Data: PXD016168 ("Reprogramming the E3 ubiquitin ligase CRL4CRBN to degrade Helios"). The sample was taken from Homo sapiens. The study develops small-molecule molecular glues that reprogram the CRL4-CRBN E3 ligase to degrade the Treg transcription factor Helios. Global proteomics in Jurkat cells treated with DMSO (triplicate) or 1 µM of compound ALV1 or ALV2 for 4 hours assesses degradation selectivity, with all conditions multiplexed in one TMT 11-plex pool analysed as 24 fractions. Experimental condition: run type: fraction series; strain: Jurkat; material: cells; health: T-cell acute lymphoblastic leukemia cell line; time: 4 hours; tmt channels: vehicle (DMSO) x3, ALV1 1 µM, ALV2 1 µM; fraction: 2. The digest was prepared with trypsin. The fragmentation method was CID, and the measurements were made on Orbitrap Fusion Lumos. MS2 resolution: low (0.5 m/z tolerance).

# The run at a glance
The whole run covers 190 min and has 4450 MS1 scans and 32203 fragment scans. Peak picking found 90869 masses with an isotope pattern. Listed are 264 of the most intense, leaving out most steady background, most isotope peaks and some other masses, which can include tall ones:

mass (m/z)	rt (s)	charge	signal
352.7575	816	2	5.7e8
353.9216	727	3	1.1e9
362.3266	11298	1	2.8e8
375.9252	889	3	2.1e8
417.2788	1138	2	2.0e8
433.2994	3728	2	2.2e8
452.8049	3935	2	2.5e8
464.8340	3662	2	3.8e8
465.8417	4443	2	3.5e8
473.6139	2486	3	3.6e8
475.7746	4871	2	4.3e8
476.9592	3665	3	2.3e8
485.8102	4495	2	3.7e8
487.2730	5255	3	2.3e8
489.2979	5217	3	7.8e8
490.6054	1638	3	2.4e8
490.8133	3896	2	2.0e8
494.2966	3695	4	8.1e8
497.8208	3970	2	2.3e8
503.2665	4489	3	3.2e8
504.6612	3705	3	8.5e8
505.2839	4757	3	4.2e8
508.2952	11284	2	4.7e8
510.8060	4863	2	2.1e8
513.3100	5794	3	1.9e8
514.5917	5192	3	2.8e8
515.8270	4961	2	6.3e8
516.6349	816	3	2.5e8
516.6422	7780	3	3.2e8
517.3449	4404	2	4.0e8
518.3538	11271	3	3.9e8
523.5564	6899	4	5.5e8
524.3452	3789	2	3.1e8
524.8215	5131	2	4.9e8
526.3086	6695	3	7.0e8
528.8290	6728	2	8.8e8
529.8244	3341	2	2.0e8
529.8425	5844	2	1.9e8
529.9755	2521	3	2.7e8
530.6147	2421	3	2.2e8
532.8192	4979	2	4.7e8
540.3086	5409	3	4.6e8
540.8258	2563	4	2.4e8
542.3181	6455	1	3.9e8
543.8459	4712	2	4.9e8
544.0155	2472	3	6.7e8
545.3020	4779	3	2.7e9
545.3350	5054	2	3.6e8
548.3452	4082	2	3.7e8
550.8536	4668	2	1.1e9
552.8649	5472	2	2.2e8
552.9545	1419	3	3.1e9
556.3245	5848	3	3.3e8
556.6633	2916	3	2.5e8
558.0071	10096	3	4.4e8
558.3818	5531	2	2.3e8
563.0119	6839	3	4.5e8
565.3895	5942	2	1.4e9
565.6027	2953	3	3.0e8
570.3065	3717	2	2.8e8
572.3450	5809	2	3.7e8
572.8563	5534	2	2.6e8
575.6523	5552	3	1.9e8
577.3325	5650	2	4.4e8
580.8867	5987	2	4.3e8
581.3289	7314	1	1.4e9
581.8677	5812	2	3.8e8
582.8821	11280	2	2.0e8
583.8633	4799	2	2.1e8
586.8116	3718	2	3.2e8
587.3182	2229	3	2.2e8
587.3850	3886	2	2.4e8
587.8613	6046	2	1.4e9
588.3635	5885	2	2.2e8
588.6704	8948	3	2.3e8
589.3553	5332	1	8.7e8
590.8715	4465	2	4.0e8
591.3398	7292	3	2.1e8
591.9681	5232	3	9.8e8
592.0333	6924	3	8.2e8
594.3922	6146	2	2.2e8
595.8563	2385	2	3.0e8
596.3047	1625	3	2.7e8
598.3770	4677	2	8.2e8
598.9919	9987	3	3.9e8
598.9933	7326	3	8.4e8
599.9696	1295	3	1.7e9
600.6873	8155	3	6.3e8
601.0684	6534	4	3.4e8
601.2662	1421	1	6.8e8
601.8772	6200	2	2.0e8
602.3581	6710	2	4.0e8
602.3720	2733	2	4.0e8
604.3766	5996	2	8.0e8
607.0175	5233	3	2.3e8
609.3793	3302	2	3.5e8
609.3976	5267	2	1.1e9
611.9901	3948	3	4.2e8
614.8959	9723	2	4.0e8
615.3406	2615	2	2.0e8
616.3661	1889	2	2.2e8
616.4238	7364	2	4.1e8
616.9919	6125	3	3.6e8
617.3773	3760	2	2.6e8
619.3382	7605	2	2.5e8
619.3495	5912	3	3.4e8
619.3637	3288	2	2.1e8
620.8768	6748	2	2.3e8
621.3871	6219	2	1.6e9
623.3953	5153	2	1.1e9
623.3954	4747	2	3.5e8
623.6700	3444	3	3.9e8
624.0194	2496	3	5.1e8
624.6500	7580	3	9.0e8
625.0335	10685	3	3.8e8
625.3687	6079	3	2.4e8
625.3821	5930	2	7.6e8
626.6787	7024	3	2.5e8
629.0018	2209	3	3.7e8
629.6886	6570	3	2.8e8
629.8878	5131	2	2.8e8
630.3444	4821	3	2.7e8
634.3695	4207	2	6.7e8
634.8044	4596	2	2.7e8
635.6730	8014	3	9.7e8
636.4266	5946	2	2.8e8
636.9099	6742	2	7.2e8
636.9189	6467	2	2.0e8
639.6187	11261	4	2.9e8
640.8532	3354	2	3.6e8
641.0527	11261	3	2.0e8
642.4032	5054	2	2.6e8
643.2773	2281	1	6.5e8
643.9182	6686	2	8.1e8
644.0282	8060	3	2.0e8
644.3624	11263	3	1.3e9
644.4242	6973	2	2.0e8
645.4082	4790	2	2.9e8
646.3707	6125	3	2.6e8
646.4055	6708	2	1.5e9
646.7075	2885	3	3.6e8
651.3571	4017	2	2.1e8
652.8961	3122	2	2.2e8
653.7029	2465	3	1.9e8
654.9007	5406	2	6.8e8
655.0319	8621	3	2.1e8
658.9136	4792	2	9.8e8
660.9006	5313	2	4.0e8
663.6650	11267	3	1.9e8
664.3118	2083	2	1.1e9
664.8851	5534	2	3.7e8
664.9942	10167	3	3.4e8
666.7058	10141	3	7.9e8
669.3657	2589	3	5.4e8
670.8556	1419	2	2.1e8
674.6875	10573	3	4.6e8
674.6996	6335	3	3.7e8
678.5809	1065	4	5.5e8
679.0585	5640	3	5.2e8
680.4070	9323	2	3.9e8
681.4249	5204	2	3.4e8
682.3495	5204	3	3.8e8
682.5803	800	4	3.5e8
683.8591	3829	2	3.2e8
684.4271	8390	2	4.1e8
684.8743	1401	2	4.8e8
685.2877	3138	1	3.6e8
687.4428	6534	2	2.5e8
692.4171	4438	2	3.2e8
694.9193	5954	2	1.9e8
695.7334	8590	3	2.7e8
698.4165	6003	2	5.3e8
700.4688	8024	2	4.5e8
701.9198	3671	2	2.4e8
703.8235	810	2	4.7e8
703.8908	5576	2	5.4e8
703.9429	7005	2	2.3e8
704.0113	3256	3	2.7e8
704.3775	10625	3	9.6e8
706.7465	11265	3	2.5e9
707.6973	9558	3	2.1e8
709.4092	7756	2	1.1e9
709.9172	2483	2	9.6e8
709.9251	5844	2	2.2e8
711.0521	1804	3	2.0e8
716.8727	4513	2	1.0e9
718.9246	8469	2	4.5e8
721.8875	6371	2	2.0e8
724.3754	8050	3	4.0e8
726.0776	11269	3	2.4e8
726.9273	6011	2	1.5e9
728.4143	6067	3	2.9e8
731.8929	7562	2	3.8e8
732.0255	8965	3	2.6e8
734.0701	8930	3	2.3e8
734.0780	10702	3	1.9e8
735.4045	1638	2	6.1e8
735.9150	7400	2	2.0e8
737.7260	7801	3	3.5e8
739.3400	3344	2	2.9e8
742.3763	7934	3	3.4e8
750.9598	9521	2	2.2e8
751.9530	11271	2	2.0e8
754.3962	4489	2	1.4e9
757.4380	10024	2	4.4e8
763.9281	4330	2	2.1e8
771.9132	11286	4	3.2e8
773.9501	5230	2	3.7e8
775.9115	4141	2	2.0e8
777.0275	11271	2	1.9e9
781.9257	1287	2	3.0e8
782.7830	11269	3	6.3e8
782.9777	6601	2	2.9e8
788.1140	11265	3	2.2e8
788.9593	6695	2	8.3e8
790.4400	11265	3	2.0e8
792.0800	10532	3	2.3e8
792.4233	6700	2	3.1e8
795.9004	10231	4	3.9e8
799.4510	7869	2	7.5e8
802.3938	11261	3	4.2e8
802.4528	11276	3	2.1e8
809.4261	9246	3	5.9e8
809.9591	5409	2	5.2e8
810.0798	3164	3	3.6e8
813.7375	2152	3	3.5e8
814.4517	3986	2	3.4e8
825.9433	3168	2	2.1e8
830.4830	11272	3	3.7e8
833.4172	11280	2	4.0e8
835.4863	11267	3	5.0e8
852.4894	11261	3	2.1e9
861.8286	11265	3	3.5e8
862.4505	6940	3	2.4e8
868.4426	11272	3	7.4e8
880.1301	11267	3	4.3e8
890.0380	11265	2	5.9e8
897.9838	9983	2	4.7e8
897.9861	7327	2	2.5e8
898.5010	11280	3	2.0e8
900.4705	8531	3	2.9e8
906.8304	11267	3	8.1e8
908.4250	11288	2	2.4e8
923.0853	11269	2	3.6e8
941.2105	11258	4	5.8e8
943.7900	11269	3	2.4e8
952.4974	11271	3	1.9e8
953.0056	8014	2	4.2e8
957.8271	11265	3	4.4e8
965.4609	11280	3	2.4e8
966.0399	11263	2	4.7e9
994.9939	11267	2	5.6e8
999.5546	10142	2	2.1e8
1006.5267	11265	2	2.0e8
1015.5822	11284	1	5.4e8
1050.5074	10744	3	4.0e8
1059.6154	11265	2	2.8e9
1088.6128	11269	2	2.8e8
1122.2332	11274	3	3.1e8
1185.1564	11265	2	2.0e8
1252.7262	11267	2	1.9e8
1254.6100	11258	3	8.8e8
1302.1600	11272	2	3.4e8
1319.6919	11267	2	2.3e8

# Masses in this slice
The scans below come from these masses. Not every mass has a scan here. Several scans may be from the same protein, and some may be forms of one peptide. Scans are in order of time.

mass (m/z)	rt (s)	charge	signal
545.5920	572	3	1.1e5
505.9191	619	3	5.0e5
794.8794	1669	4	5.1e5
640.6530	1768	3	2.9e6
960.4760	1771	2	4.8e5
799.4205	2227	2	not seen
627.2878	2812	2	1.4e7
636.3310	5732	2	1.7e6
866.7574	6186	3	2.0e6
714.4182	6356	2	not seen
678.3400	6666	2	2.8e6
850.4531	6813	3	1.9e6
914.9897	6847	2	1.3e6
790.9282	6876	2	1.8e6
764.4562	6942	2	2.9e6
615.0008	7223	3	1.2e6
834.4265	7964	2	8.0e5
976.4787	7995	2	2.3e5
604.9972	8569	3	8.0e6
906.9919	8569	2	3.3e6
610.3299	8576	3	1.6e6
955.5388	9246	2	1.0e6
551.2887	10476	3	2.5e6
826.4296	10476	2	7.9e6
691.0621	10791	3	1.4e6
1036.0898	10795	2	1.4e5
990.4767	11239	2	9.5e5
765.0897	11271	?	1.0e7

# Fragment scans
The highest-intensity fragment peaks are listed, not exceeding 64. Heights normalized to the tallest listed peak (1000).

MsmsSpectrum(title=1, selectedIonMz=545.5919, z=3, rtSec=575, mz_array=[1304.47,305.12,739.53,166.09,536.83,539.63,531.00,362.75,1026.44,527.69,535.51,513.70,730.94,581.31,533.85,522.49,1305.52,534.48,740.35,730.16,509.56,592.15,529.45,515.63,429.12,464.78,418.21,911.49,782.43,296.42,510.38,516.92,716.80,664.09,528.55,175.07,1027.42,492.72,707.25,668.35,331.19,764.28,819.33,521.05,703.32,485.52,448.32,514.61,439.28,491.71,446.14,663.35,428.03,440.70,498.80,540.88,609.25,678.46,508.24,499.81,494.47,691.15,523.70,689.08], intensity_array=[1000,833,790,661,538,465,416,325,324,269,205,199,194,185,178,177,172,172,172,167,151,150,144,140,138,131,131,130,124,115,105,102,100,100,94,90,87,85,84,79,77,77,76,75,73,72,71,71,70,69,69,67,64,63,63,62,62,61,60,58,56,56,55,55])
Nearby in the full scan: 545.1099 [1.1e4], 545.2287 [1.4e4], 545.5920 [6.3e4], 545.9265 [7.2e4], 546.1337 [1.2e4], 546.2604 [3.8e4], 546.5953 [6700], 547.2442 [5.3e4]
Sequences that fit:
1. (+229.16)-STYSNEDYDRR, 99%
Assigned peaks:
166.09,y2++
175.07,y1
305.12,y4++
331.19,y2
362.75,y5++
418.21,b2
429.12,y3-NH3
446.14,y3
513.70,b7++
527.69,y8++
539.63,parent-H2O+++
581.31,b3
592.15,y4-NH3
668.35,b4
707.25,y5-NH3
730.94,b10++
764.28,b5-H2O
782.43,b5
911.49,b6
1026.44,b7
1027.42,b7 M+1
1304.47,b9
1305.52,b9 M+1

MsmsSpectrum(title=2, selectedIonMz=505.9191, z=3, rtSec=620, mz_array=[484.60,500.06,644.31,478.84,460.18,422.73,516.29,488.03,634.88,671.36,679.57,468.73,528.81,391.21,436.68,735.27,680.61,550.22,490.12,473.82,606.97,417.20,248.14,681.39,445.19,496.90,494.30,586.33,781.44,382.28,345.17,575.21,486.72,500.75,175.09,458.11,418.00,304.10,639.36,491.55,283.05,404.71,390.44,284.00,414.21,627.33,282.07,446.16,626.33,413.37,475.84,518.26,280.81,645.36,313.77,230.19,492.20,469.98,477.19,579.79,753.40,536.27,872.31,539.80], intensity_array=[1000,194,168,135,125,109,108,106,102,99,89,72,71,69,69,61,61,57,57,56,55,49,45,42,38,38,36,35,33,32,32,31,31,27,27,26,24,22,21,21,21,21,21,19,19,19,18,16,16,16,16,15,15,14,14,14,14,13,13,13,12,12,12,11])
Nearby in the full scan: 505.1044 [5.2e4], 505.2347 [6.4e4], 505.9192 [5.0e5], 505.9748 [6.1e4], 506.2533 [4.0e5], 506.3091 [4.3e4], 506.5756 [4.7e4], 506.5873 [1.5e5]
Sequences that fit:
1. (+229.16)-DDM(+15.99)QHQVLER, 99%
Assigned peaks:
175.09,y1
304.10,y2
345.17,b1
417.20,y3
436.68,b5++
460.18,b2
500.06,parent-H2O+++
500.75,b6++
516.29,y4
528.81,y8++
550.22,b7++
586.33,y9++
606.97,b8++
644.31,y5
645.36,y5 M+1
671.36,b9++
735.27,b4
781.44,y6
872.31,b5

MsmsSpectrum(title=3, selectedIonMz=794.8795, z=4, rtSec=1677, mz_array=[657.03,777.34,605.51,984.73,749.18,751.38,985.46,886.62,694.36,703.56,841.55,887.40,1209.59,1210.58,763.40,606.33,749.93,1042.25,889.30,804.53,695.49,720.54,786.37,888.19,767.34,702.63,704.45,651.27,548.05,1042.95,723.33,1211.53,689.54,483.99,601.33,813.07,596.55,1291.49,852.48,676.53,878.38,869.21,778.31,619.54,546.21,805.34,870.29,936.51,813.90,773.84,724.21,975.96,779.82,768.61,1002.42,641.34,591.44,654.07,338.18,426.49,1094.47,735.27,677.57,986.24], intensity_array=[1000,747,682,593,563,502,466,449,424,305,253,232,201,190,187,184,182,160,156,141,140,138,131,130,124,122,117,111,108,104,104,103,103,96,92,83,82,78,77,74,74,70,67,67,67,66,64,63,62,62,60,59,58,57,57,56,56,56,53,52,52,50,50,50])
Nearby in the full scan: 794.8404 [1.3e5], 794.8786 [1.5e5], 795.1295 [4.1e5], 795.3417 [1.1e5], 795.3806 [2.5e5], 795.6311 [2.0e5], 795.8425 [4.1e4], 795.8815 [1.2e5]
Sequences that fit:
1. (+229.16)-HQEVQDQDPVFQGSDSSGYQSDHK(+229.16), 99%
Assigned peaks:
426.49,b5++
483.99,b6++
548.05,b7++
591.44,y14+++
605.51,b8++
619.54,y9++
654.07,b9++
657.03,y16+++
703.56,b10++
720.54,y11++
723.33,b4
724.21,b4 M+1
749.18,y12++
777.34,b11++
813.07,y13++
886.62,y14++
984.73,y16++
1042.25,y17++
1094.47,b7
1209.59,b8
1210.58,b8 M+1

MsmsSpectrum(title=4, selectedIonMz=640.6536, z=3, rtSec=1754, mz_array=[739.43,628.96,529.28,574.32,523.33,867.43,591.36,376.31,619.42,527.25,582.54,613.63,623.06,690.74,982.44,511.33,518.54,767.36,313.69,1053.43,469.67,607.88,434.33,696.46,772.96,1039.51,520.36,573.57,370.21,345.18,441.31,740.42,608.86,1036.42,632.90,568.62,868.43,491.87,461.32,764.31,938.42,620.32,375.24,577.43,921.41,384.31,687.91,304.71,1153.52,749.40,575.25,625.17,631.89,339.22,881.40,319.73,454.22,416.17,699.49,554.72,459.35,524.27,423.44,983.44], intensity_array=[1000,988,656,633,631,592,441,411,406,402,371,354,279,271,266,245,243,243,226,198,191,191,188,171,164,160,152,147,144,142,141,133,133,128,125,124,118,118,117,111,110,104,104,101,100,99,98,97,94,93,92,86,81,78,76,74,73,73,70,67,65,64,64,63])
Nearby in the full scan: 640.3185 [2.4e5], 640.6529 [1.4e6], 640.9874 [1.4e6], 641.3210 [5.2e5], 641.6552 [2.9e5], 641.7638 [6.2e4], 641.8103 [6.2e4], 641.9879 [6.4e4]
Sequences that fit:
1. (+229.16)-DPSPIQDGNEDM(+15.99)K(+229.16), 99%
Assigned peaks:
319.73,y3++
345.18,b1
376.31,y1
384.31,y4++
434.33,b6++
441.31,y5++
469.67,y6++
491.87,b7++
511.33,b8-H2O++ or b3-H2O
520.36,b8++
523.33,y2
524.27,y2 M+1
527.25,y7++
529.28,b3
577.43,b9++
591.36,y8++
632.90,b10-H2O++
696.46,y10++
699.49,b11++
739.43,b5
740.42,b5 M+1
749.40,y4-H2O
767.36,y4
772.96,b12++
867.43,b6
868.43,b6 M+1
881.40,y5
921.41,y6-NH3
938.42,y6
982.44,b7
983.44,b7 M+1
1036.42,y7-NH3
1039.51,b8
1053.43,y7
1153.52,b9

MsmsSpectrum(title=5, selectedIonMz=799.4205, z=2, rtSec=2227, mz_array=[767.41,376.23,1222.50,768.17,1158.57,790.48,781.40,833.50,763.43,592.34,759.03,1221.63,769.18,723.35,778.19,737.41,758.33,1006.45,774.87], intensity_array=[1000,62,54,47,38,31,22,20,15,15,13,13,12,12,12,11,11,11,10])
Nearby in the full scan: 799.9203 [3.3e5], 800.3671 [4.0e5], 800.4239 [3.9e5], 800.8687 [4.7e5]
Sequences that fit:
1. (+229.16)-M(+15.99)MQEQITDK(+229.16), 85%
2. (+229.16)-MM(+15.99)QEQITDK(+229.16), 5%
The peaks do not settle the modification site.
Assigned peaks for the leading candidate:
376.23,y1
592.34,y3
790.48,parent-H2O++
833.50,y5
1006.45,b6
1222.50,b8

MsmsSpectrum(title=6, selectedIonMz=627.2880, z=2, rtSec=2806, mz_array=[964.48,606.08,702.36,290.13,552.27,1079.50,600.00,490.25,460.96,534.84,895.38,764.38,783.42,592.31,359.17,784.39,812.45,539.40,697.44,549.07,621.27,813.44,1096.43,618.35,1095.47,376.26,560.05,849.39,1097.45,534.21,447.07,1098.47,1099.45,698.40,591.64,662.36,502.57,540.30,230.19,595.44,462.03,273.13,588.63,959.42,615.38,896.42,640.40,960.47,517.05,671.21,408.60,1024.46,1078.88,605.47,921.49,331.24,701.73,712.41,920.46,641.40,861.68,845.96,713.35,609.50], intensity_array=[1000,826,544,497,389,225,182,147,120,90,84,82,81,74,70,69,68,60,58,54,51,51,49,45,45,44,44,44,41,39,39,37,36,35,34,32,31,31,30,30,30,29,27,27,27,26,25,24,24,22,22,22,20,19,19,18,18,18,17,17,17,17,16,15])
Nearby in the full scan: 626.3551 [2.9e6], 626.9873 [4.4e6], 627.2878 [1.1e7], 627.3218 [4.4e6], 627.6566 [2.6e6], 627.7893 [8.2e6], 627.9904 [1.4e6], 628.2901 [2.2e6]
Sequences that fit:
1. (+229.16)-EMPDFDDR, 99%
Assigned peaks:
273.13,y2-NH3
290.13,y2
331.24,a1
359.17,b1
490.25,b2
534.21,y4-H2O
552.27,y4
618.35,parent-H2O++
702.36,b4
764.38,y6
849.39,b5
895.38,y7
896.42,y7 M+1
964.48,b6
1079.50,b7

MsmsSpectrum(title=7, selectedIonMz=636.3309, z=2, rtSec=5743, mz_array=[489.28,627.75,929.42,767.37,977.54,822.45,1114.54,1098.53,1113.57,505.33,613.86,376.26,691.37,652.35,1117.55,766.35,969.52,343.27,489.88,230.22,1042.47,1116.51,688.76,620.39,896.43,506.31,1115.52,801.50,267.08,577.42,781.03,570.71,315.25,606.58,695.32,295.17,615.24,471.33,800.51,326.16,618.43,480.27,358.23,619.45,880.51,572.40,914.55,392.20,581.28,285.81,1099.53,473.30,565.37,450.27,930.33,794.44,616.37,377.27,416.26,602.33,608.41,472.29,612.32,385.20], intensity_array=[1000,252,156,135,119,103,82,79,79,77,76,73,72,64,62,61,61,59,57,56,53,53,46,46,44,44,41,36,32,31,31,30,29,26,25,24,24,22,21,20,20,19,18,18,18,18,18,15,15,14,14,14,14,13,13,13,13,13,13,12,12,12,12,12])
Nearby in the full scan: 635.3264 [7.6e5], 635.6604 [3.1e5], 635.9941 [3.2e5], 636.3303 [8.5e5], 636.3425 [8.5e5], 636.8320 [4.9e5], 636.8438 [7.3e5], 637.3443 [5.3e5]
Sequences that fit:
1. MYPIDFEK(+229.16), 99%
Assigned peaks:
267.08,a2
295.17,b2
376.26,y1
377.27,y1 M+1
489.28,y6++
620.39,b5
652.35,y3
767.37,b6 or y4
896.43,b7
977.54,y6

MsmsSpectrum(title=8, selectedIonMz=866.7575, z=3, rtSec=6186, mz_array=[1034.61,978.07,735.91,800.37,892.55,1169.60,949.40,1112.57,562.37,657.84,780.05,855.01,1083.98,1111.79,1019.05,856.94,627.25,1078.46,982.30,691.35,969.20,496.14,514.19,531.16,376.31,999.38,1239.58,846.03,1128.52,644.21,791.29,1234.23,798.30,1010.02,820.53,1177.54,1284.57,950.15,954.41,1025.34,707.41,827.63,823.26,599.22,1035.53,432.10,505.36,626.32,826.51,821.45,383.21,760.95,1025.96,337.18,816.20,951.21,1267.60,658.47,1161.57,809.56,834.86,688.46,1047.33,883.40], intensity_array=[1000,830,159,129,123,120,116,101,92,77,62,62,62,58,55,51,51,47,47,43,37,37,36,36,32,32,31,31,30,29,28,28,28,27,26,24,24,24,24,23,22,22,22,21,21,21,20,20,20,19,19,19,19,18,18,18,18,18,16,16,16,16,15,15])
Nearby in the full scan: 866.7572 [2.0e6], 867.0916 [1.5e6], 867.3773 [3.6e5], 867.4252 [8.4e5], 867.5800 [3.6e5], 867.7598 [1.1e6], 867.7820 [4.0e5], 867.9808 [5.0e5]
Sequences that fit:
1. MENGVLGNALEGVHVEEEEGEK(+229.16), 99%
Assigned peaks:
376.31,y1
432.10,b4
514.19,b5-NH3
531.16,b5
562.37,y3
627.25,b6-NH3
644.21,b6
657.84,y9++
691.35,y4
707.41,y10++
735.91,y11++
798.30,b8-NH3
800.37,y12++
820.53,y5
856.94,y13++
892.55,y14++
949.40,y6
954.41,b18++
978.07,y16++
999.38,b10
1019.05,b19++
1034.61,y17++
1078.46,y7
1083.98,y18++
1112.57,y19++
1128.52,b11
1169.60,y20++
1177.54,y8
1234.23,y21++
1284.57,b13

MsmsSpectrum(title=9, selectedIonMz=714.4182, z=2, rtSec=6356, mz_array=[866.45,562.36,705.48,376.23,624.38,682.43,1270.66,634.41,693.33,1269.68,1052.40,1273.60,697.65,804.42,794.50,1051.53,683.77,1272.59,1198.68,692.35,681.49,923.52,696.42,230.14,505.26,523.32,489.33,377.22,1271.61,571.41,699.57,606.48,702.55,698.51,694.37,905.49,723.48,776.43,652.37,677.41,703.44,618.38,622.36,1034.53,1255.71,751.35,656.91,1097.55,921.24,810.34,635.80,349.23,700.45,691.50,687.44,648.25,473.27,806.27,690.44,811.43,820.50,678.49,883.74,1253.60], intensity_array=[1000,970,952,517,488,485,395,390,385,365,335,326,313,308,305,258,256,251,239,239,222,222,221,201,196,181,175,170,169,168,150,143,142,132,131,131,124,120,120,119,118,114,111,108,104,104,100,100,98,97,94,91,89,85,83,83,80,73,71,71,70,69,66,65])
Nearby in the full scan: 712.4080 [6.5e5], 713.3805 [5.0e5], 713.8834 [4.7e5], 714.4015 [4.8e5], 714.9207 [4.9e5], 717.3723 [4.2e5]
Sequences that fit:
1. (+229.16)-FQEAVTFK(+229.16), 99%
Assigned peaks:
349.23,a1
376.23,y1
377.22,b1
505.26,b2
523.32,y2
624.38,y3
634.41,b3
687.44,b4-H2O
705.48,parent-H2O++
723.48,y4
776.43,y5-H2O or a5
794.50,y5
804.42,b5
905.49,b6
923.52,y6
1034.53,b7-H2O or y7-NH3
1051.53,y7
1052.40,b7

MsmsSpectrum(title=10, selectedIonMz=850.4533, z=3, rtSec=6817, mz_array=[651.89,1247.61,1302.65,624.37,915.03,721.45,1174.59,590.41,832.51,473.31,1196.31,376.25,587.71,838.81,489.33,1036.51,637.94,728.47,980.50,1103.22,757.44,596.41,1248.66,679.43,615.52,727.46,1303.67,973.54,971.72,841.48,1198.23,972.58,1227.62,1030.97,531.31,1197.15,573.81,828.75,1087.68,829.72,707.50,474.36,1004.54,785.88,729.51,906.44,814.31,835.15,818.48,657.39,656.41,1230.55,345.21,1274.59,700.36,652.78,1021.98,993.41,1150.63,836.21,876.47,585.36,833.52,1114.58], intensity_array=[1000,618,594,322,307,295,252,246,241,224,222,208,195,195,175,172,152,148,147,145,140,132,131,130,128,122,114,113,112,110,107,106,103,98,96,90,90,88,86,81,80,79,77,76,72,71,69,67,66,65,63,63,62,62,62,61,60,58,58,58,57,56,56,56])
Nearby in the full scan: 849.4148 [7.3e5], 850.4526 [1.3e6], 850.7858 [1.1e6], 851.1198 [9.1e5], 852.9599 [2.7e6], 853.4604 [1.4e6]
Sequences that fit:
1. (+229.16)-DRFEVQGLQPNGEEMTLK(+229.16), 99%
Assigned peaks:
345.21,b1
376.25,y1
473.31,a2
489.33,y2
531.31,b7++
587.71,b8++
590.41,y3
615.52,y9-H2O++
624.37,y9++
651.89,b9++
679.43,y10-H2O++
700.36,b10++
721.45,y4
757.44,b11++
785.88,b12++
832.51,y5-H2O
841.48,b13-H2O++
876.47,b5
915.03,b14++
980.50,b15++
1004.54,b6
1021.98,b16-H2O++
1030.97,b16++
1036.51,y7
1087.68,b17++
1103.22,y17++
1150.63,y8
1174.59,b8
1230.55,y9-NH3
1247.61,y9
1248.66,y9 M+1
1302.65,b9
1303.67,b9 M+1

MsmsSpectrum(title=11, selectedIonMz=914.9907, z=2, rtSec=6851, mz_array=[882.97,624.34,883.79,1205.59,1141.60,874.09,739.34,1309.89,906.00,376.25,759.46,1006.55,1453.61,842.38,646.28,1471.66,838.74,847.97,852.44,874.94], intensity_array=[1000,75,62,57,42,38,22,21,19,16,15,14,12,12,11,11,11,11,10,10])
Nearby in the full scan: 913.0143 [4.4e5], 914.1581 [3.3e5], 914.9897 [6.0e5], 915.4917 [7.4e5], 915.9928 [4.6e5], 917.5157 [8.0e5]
Sequences that fit:
1. (+229.16)-QQC(+57.02)LM(+15.99)ALDTFK(+229.16), 90%
Assigned peaks:
376.25,y1
624.34,y3
646.28,b3
739.34,y4
1205.59,b8

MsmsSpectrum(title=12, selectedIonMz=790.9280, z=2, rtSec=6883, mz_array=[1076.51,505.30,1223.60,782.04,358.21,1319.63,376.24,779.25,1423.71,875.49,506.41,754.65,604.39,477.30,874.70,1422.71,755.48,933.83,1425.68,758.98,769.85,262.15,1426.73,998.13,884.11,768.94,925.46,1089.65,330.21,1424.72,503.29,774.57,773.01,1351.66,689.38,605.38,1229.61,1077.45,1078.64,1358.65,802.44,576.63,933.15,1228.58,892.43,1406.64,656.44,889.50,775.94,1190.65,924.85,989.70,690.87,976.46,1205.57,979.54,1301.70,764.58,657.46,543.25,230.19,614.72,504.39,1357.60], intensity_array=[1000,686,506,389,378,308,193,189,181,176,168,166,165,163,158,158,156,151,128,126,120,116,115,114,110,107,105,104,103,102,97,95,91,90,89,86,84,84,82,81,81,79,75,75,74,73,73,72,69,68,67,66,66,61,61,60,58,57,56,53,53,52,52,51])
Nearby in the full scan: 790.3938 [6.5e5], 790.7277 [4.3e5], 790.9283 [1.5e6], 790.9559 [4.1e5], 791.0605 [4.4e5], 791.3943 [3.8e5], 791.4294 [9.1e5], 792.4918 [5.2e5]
Sequences that fit:
1. (+229.16)-QFPSISSLTESR, 99%
Assigned peaks:
262.15,y2
330.21,a1
358.21,b1
477.30,a2
505.30,b2
506.41,b2 M+1
689.38,b4
779.25,y7
782.04,parent-H2O++
802.44,b5
875.49,y8-NH3
889.50,b6
892.43,y8
976.46,b7
979.54,y9
1076.51,y10
1077.45,y10 M+1
1089.65,b8
1190.65,b9
1205.57,y11-H2O
1223.60,y11
1301.70,b10-H2O
1319.63,b10
1406.64,b11

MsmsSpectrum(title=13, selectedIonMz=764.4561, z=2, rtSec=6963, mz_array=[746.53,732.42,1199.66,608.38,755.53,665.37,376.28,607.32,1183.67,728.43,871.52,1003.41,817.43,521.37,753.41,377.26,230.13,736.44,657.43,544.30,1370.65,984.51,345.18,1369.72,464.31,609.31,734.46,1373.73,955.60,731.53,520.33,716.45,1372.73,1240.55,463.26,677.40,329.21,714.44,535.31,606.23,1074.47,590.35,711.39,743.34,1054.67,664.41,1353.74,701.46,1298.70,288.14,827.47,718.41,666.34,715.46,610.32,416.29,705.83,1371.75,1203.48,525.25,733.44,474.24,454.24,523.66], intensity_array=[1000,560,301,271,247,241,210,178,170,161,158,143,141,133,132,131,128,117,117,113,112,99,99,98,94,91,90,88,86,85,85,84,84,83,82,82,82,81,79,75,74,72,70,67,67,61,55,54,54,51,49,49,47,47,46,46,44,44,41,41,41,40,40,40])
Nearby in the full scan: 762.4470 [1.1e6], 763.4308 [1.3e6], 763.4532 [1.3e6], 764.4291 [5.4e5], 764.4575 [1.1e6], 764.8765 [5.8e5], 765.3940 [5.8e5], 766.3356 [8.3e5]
Sequences that fit:
1. (+229.16)-VSQLGLQVEGLR, 99%
Assigned peaks:
288.14,y2
329.21,b1
345.18,y3
416.29,b2
474.24,y4
544.30,b3
657.43,b4
701.46,y6
714.44,b5
715.46,b5 M+1
755.53,parent-H2O++
827.47,b6
871.52,y8
955.60,b7
984.51,y9
1054.67,b8
1183.67,b9
1199.66,y11
1240.55,b10
1353.74,b11

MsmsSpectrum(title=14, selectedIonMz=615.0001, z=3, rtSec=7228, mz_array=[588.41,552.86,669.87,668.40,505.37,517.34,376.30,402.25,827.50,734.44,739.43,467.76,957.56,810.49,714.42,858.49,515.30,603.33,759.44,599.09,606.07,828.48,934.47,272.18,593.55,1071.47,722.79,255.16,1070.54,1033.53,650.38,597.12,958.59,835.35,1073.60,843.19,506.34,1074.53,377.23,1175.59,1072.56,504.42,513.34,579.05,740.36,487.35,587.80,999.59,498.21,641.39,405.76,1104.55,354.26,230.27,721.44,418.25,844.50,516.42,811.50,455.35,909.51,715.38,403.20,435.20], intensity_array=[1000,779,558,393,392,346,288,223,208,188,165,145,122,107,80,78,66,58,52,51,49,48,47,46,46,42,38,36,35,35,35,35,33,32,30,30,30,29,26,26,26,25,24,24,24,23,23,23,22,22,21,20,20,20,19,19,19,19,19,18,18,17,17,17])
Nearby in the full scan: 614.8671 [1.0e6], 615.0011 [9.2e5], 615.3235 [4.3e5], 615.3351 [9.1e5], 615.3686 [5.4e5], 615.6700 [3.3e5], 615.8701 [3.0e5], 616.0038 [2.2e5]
Sequences that fit:
1. (+229.16)-SC(+57.02)MVQVVAAYEK(+229.16), 99%
Assigned peaks:
376.30,y1
377.23,y1 M+1
405.76,y5++
467.76,b6++
487.35,y2-H2O
505.37,y2
506.34,y2 M+1
517.34,b7++
552.86,b8++
588.41,b9++
650.38,y3-H2O
668.40,y3
669.87,b10++
734.44,b11++
739.43,y4
740.36,y4 M+1
810.49,y5
811.50,y5 M+1
835.35,b5
909.51,y6
934.47,b6
1033.53,b7
1104.55,b8
1175.59,b9

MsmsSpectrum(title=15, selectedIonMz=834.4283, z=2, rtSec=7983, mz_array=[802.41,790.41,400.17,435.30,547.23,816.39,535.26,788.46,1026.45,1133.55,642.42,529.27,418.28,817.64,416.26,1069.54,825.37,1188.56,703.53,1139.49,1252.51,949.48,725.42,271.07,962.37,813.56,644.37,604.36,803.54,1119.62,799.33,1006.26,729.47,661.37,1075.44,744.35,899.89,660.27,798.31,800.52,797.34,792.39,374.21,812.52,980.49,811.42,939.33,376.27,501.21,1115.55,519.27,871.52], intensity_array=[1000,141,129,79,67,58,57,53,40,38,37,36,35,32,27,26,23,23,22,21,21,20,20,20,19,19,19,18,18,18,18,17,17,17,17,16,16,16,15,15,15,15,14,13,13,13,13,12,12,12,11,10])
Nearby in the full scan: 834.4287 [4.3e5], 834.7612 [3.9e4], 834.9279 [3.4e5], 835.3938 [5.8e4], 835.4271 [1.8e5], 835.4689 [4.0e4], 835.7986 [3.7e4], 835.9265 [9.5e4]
Sequences that fit:
1. (+229.16)-WLISAAM(+15.99)DC(+57.02)SIR, 90%
Assigned peaks:
416.26,b1
529.27,b2
535.26,y4
642.42,b3
825.37,parent-H2O++
871.52,b6
1026.45,y9
1133.55,b8
1139.49,y10
1252.51,y11

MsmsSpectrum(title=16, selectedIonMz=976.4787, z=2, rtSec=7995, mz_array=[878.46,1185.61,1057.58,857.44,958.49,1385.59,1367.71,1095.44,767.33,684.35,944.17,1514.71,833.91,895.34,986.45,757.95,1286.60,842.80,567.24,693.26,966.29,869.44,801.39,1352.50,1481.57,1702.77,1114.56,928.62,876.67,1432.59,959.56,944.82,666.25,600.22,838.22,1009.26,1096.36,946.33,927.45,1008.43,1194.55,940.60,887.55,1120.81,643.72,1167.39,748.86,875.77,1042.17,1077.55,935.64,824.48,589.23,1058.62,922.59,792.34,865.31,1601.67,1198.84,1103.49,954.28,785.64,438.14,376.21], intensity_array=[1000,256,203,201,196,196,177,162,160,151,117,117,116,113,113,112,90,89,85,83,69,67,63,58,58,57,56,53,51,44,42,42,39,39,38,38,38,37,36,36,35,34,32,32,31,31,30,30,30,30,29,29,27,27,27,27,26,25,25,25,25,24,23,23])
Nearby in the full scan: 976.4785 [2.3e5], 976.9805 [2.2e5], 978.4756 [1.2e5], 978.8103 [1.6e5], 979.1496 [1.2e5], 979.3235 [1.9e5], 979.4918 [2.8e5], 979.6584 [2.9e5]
Sequences that fit:
1. (+229.16)-AAVEGTVEAGATVESTAC(+57.02), 99%
Assigned peaks:
438.14,y4
567.24,y5
600.22,b4
666.25,y6
767.33,y7
838.22,y8
857.44,b7
895.34,y9
958.49,a8
966.29,y10
986.45,b8
1057.58,b9
1058.62,b9 M+1
1095.44,y11
1096.36,y11 M+1
1114.56,b10
1185.61,b11
1194.55,y12
1286.60,b12
1352.50,y14
1367.71,b13-H2O
1385.59,b13
1481.57,y15
1514.71,b14
1601.67,b15
1702.77,b16

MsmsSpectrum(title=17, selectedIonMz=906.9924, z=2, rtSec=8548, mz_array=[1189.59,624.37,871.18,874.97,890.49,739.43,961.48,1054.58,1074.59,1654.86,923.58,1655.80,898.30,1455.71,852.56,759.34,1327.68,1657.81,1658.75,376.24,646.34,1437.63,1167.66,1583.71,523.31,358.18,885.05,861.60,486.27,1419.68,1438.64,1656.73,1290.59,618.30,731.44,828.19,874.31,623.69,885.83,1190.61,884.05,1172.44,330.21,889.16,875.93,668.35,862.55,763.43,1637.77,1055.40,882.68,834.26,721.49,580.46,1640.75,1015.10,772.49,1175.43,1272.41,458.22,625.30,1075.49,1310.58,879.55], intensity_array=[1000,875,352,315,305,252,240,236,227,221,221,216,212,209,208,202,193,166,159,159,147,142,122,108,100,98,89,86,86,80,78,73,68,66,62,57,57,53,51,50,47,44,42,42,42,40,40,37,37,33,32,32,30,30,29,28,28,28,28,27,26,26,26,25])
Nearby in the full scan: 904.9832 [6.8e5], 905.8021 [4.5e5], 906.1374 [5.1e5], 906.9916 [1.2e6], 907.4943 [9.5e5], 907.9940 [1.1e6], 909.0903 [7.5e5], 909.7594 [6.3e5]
Against scan 11, the neutral mass is about 16.00 Da lighter. The peaks in common include scan 11's b3, y1, y3 and y4. Moved by the same mass: scan 11's b8 to 1189.59.
Sequences that fit:
1. (+229.16)-QQC(+57.02)LMALDTFK(+229.16), 99%
Assigned peaks:
330.21,a1
358.18,b1
376.24,y1
458.22,a2
486.27,b2
523.31,y2
618.30,a3
624.37,y3
625.30,y3 M+1
646.34,b3
721.49,y4-H2O
731.44,a4
739.43,y4
759.34,b4
852.56,y5
890.49,b5
898.30,parent-H2O++
923.58,y6
961.48,b6
1054.58,y7
1055.40,y7 M+1
1074.59,b7
1075.49,b7 M+1
1167.66,y8
1189.59,b8
1190.61,b8 M+1
1290.59,b9
1310.58,y9-NH3
1327.68,y9
1419.68,b10-H2O
1437.63,b10
1455.71,y10

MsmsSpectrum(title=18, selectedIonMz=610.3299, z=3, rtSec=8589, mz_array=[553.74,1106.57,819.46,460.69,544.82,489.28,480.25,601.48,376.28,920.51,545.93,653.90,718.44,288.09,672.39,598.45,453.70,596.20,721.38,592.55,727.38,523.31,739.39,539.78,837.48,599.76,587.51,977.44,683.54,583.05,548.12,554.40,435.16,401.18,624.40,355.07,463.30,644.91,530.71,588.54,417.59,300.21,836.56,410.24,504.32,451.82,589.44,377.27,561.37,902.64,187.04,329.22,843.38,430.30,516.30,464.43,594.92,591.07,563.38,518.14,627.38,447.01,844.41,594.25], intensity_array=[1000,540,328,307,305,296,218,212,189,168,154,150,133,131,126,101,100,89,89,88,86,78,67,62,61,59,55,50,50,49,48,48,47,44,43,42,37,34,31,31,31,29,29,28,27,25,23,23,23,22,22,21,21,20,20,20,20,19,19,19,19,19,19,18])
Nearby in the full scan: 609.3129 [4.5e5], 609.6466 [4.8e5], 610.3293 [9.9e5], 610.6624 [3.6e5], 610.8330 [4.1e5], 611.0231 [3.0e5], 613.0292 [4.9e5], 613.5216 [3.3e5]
Same neutral mass as scan 11, at another charge, but 29 min later. Recurring here: scan 11's y1, y3 and y4.
Sequences that fit:
1. (+229.16)-QQC(+57.02)LM(+15.99)ALDTFK(+229.16), 90%
Assigned peaks:
376.28,y1
377.27,y1 M+1
480.25,b6-H2O++
489.28,b6++
523.31,y2
592.55,y8++
624.40,y3
653.90,b9++
672.39,y9++
718.44,b10-H2O++
721.38,y4-H2O
727.38,b10++ or y10-H2O++
739.39,y4
977.44,b6

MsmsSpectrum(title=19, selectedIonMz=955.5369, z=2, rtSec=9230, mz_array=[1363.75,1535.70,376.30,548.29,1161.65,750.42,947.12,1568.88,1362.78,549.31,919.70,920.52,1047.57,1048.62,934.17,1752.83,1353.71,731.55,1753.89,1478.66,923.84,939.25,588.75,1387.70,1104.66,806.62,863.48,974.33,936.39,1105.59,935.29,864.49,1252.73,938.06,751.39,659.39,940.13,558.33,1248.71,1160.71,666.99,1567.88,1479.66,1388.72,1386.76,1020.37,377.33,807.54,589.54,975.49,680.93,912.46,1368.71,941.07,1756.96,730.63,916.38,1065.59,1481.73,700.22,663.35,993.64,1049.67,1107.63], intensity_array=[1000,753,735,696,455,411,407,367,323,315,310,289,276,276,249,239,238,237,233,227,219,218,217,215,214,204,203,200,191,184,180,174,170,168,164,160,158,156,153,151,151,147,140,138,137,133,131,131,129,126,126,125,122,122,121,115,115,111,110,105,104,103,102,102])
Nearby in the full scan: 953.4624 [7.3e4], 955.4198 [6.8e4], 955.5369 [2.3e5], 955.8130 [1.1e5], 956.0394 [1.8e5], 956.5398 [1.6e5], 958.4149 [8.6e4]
Sequences that fit:
1. (+229.16)-LSQTFLQLSDGDK(+229.16), 99%
Assigned peaks:
376.30,y1
377.33,y1 M+1
548.29,y3
549.31,y3 M+1
558.33,b3
659.39,b4
663.35,y4
750.42,y5
751.39,y5 M+1
806.62,b5
807.54,b5 M+1
863.48,y6
919.70,b6
1047.57,b7
1104.66,y8
1105.59,y8 M+1
1160.71,b8
1362.78,b10
1567.88,y12

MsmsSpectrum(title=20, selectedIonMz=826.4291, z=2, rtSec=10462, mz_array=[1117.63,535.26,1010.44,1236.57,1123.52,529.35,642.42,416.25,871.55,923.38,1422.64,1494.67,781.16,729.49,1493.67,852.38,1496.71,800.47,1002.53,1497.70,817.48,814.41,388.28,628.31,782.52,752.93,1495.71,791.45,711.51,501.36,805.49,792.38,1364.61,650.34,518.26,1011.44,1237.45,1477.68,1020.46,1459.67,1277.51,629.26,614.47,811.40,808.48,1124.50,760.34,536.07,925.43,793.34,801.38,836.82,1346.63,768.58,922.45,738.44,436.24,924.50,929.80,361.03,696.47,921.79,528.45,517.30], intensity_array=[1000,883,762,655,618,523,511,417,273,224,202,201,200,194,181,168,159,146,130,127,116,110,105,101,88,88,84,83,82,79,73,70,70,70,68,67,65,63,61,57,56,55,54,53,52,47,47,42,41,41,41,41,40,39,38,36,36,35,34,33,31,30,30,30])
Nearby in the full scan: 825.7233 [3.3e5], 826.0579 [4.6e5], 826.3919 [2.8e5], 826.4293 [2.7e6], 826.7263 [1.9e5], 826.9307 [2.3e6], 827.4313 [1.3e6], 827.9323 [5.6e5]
Relative to scan 15, the neutral mass is about 16.00 Da lighter. The peaks in common include scan 15's b1, b2, b3, b6 and y4. Shifted by that mass: that scan's b8 to 1117.63, y9 to 1010.44, y10 to 1123.52, y11 to 1236.57.
Sequences that fit:
1. (+229.16)-WLISAAMDC(+57.02)SIR, 99%
Assigned peaks:
388.28,a1
416.25,b1
501.36,a2
517.30,y4-H2O
518.26,y4-NH3
529.35,b2
535.26,y4
536.07,y4 M+1
614.47,a3
642.42,b3
650.34,y5
711.51,b4-H2O
729.49,b4
781.16,y6
782.52,b5-H2O
800.47,b5
801.38,b5 M+1
817.48,parent-H2O++
852.38,y7
871.55,b6
923.38,y8
924.50,y8 M+1
1002.53,b7
1010.44,y9
1011.44,y9 M+1
1117.63,b8
1123.52,y10
1124.50,y10 M+1
1236.57,y11
1237.45,y11 M+1
1277.51,b9
1346.63,b10-H2O
1364.61,b10
1459.67,b11-H2O
1477.68,b11

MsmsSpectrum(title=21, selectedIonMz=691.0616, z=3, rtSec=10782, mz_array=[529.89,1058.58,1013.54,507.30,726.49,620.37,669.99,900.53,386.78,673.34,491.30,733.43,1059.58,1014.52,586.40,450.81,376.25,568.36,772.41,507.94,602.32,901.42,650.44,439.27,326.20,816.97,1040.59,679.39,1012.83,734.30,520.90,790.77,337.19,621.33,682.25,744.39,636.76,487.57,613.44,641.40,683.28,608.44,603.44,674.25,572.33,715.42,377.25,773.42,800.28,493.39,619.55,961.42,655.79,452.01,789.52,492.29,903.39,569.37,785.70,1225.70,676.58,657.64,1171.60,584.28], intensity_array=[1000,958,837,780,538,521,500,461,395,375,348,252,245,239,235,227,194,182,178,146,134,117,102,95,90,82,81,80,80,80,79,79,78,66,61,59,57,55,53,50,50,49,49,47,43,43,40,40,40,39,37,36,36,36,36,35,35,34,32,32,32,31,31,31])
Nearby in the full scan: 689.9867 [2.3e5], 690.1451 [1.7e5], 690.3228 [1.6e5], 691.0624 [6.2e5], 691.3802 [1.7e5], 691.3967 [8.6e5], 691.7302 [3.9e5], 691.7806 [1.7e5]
Sequences that fit:
1. (+229.16)-EGSVAVQIPDLLEDK(+229.16), 99%
Assigned peaks:
376.25,y1
377.25,y1 M+1
386.78,b6++
450.81,b7++
491.30,y2
492.29,y2 M+1
507.30,b8++
529.89,y7++
584.28,b4-H2O
586.40,y8++
602.32,b4
603.44,b4 M+1
613.44,b10++
620.37,y3
621.33,y3 M+1
641.40,y9-H2O++
650.44,y9++
669.99,b11++
673.34,b5
674.25,b5 M+1
715.42,y4-H2O
726.49,b12++
733.43,y4
734.30,y4 M+1
744.39,a6
772.41,b6
773.42,b6 M+1
900.53,b7
901.42,b7 M+1
1013.54,b8
1014.52,b8 M+1
1040.59,y7-H2O
1058.58,y7
1059.58,y7 M+1
1171.60,y8
1225.70,b10

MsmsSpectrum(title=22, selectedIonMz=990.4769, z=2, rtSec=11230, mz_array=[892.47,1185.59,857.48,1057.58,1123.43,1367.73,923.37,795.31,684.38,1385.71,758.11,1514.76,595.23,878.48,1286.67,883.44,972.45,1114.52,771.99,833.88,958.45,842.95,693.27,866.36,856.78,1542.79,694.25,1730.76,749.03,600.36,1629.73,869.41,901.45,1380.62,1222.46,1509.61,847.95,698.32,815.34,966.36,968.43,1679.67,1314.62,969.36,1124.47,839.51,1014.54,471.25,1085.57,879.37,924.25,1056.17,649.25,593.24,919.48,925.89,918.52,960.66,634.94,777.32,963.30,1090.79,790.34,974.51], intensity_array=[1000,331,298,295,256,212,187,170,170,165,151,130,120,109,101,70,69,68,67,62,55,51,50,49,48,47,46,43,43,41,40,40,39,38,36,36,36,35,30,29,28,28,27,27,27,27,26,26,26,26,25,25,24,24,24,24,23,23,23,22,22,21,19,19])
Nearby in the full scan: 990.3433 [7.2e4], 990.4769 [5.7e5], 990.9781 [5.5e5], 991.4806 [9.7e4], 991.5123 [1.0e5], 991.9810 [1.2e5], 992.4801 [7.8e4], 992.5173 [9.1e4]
Compared with scan 16, this peptide measures about 28.00 Da heavier. Recurring here: scan 16's b4, b7, b9, b10, b11, b12, b13 and b14. Shifted by that mass: scan 16's b15 to 1629.73, b16 to 1730.76, y5 to 595.23, y6 to 694.25, y7 to 795.31.
Sequences that fit:
1. (+229.16)-AAVEGTVEAGATVES(+27.99)TAC(+57.02), 70%
Assigned peaks:
471.25,b3
595.23,y5
600.36,b4
694.25,y6
777.32,y7-H2O
795.31,y7
839.51,b7-H2O
857.48,b7
866.36,y8
923.37,y9
924.25,y9 M+1
958.45,a8
968.43,b8-H2O
1057.58,b9
1114.52,b10
1123.43,y11
1124.47,y11 M+1
1185.59,b11
1222.46,y12
1286.67,b12
1367.73,b13-H2O
1380.62,y14
1385.71,b13
1509.61,y15
1514.76,b14
1629.73,b15
1679.67,y17
1730.76,b16

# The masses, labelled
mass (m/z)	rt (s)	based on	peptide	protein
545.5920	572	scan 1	(+229.16)-STYSNEDYDRR	PPP1R9B
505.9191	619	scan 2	(+229.16)-DDM(+15.99)QHQVLER	DOCK2
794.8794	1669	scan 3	(+229.16)-HQEVQDQDPVFQGSDSSGYQSDHK(+229.16)	POLR1F
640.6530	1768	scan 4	(+229.16)-DPSPIQDGNEDM(+15.99)K(+229.16)	CAMK4
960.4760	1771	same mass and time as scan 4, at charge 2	(+229.16)-DPSPIQDGNEDM(+15.99)K(+229.16)	CAMK4
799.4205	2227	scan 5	(+229.16)-M(+15.99)MQEQITDK(+229.16) (site uncertain)	CWC22
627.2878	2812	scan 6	(+229.16)-EMPDFDDR	DOCK2
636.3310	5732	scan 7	MYPIDFEK(+229.16)	UBA1
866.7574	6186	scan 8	MENGVLGNALEGVHVEEEEGEK(+229.16)	NASP
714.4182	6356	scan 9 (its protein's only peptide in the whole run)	(+229.16)-FQEAVTFK(+229.16)	ZNF184 (or a close relative) (rests on one peptide)
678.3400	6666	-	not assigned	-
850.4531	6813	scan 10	(+229.16)-DRFEVQGLQPNGEEMTLK(+229.16)	UBA1
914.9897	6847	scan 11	(+229.16)-QQC(+57.02)LM(+15.99)ALDTFK(+229.16)	CEBPZ
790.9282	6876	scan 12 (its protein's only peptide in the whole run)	(+229.16)-QFPSISSLTESR	RUNX2 (rests on one peptide)
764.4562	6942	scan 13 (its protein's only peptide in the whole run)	(+229.16)-VSQLGLQVEGLR	LRRC45 (rests on one peptide)
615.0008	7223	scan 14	(+229.16)-SC(+57.02)MVQVVAAYEK(+229.16)	COG1
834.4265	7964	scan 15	(+229.16)-WLISAAM(+15.99)DC(+57.02)SIR	WDR36
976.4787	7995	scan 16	(+229.16)-AAVEGTVEAGATVESTAC(+57.02)	NASP
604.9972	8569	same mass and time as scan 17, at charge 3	(+229.16)-QQC(+57.02)LMALDTFK(+229.16)	CEBPZ
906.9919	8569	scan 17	(+229.16)-QQC(+57.02)LMALDTFK(+229.16)	CEBPZ
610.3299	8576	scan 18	(+229.16)-QQC(+57.02)LM(+15.99)ALDTFK(+229.16)	CEBPZ
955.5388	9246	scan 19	(+229.16)-LSQTFLQLSDGDK(+229.16)	DOCK2
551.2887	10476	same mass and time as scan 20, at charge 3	(+229.16)-WLISAAMDC(+57.02)SIR	WDR36
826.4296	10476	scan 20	(+229.16)-WLISAAMDC(+57.02)SIR	WDR36
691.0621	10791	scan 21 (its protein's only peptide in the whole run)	(+229.16)-EGSVAVQIPDLLEDK(+229.16)	MAP4 (rests on one peptide)
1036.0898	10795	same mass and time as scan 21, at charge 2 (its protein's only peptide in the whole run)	(+229.16)-EGSVAVQIPDLLEDK(+229.16)	MAP4 (rests on one peptide)
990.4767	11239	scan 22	(+229.16)-AAVEGTVEAGATVES(+27.99)TAC(+57.02) (uncertain)	NASP, if the peptide is right
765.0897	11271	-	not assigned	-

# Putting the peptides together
- Scans 2, 6 and 19: 3 peptides of Dedicator of cytokinesis protein 2 (DOCK2, Q92608). These scans cover residues 873-882, 1621-1628 and 1783-1795 of its 1830 residues.
- Scans 7 and 10: 2 peptides of Ubiquitin-like modifier-activating enzyme 1 (UBA1, P22314). These scans cover residues 844-851 and 956-973 of its 1058 residues.
- Scans 8 and 16: 2 peptides of Nuclear autoantigenic sperm protein (NASP, P49321). These scans cover residues 101-122 and 771-788 of its 788 residues. Scan 22 may belong here too.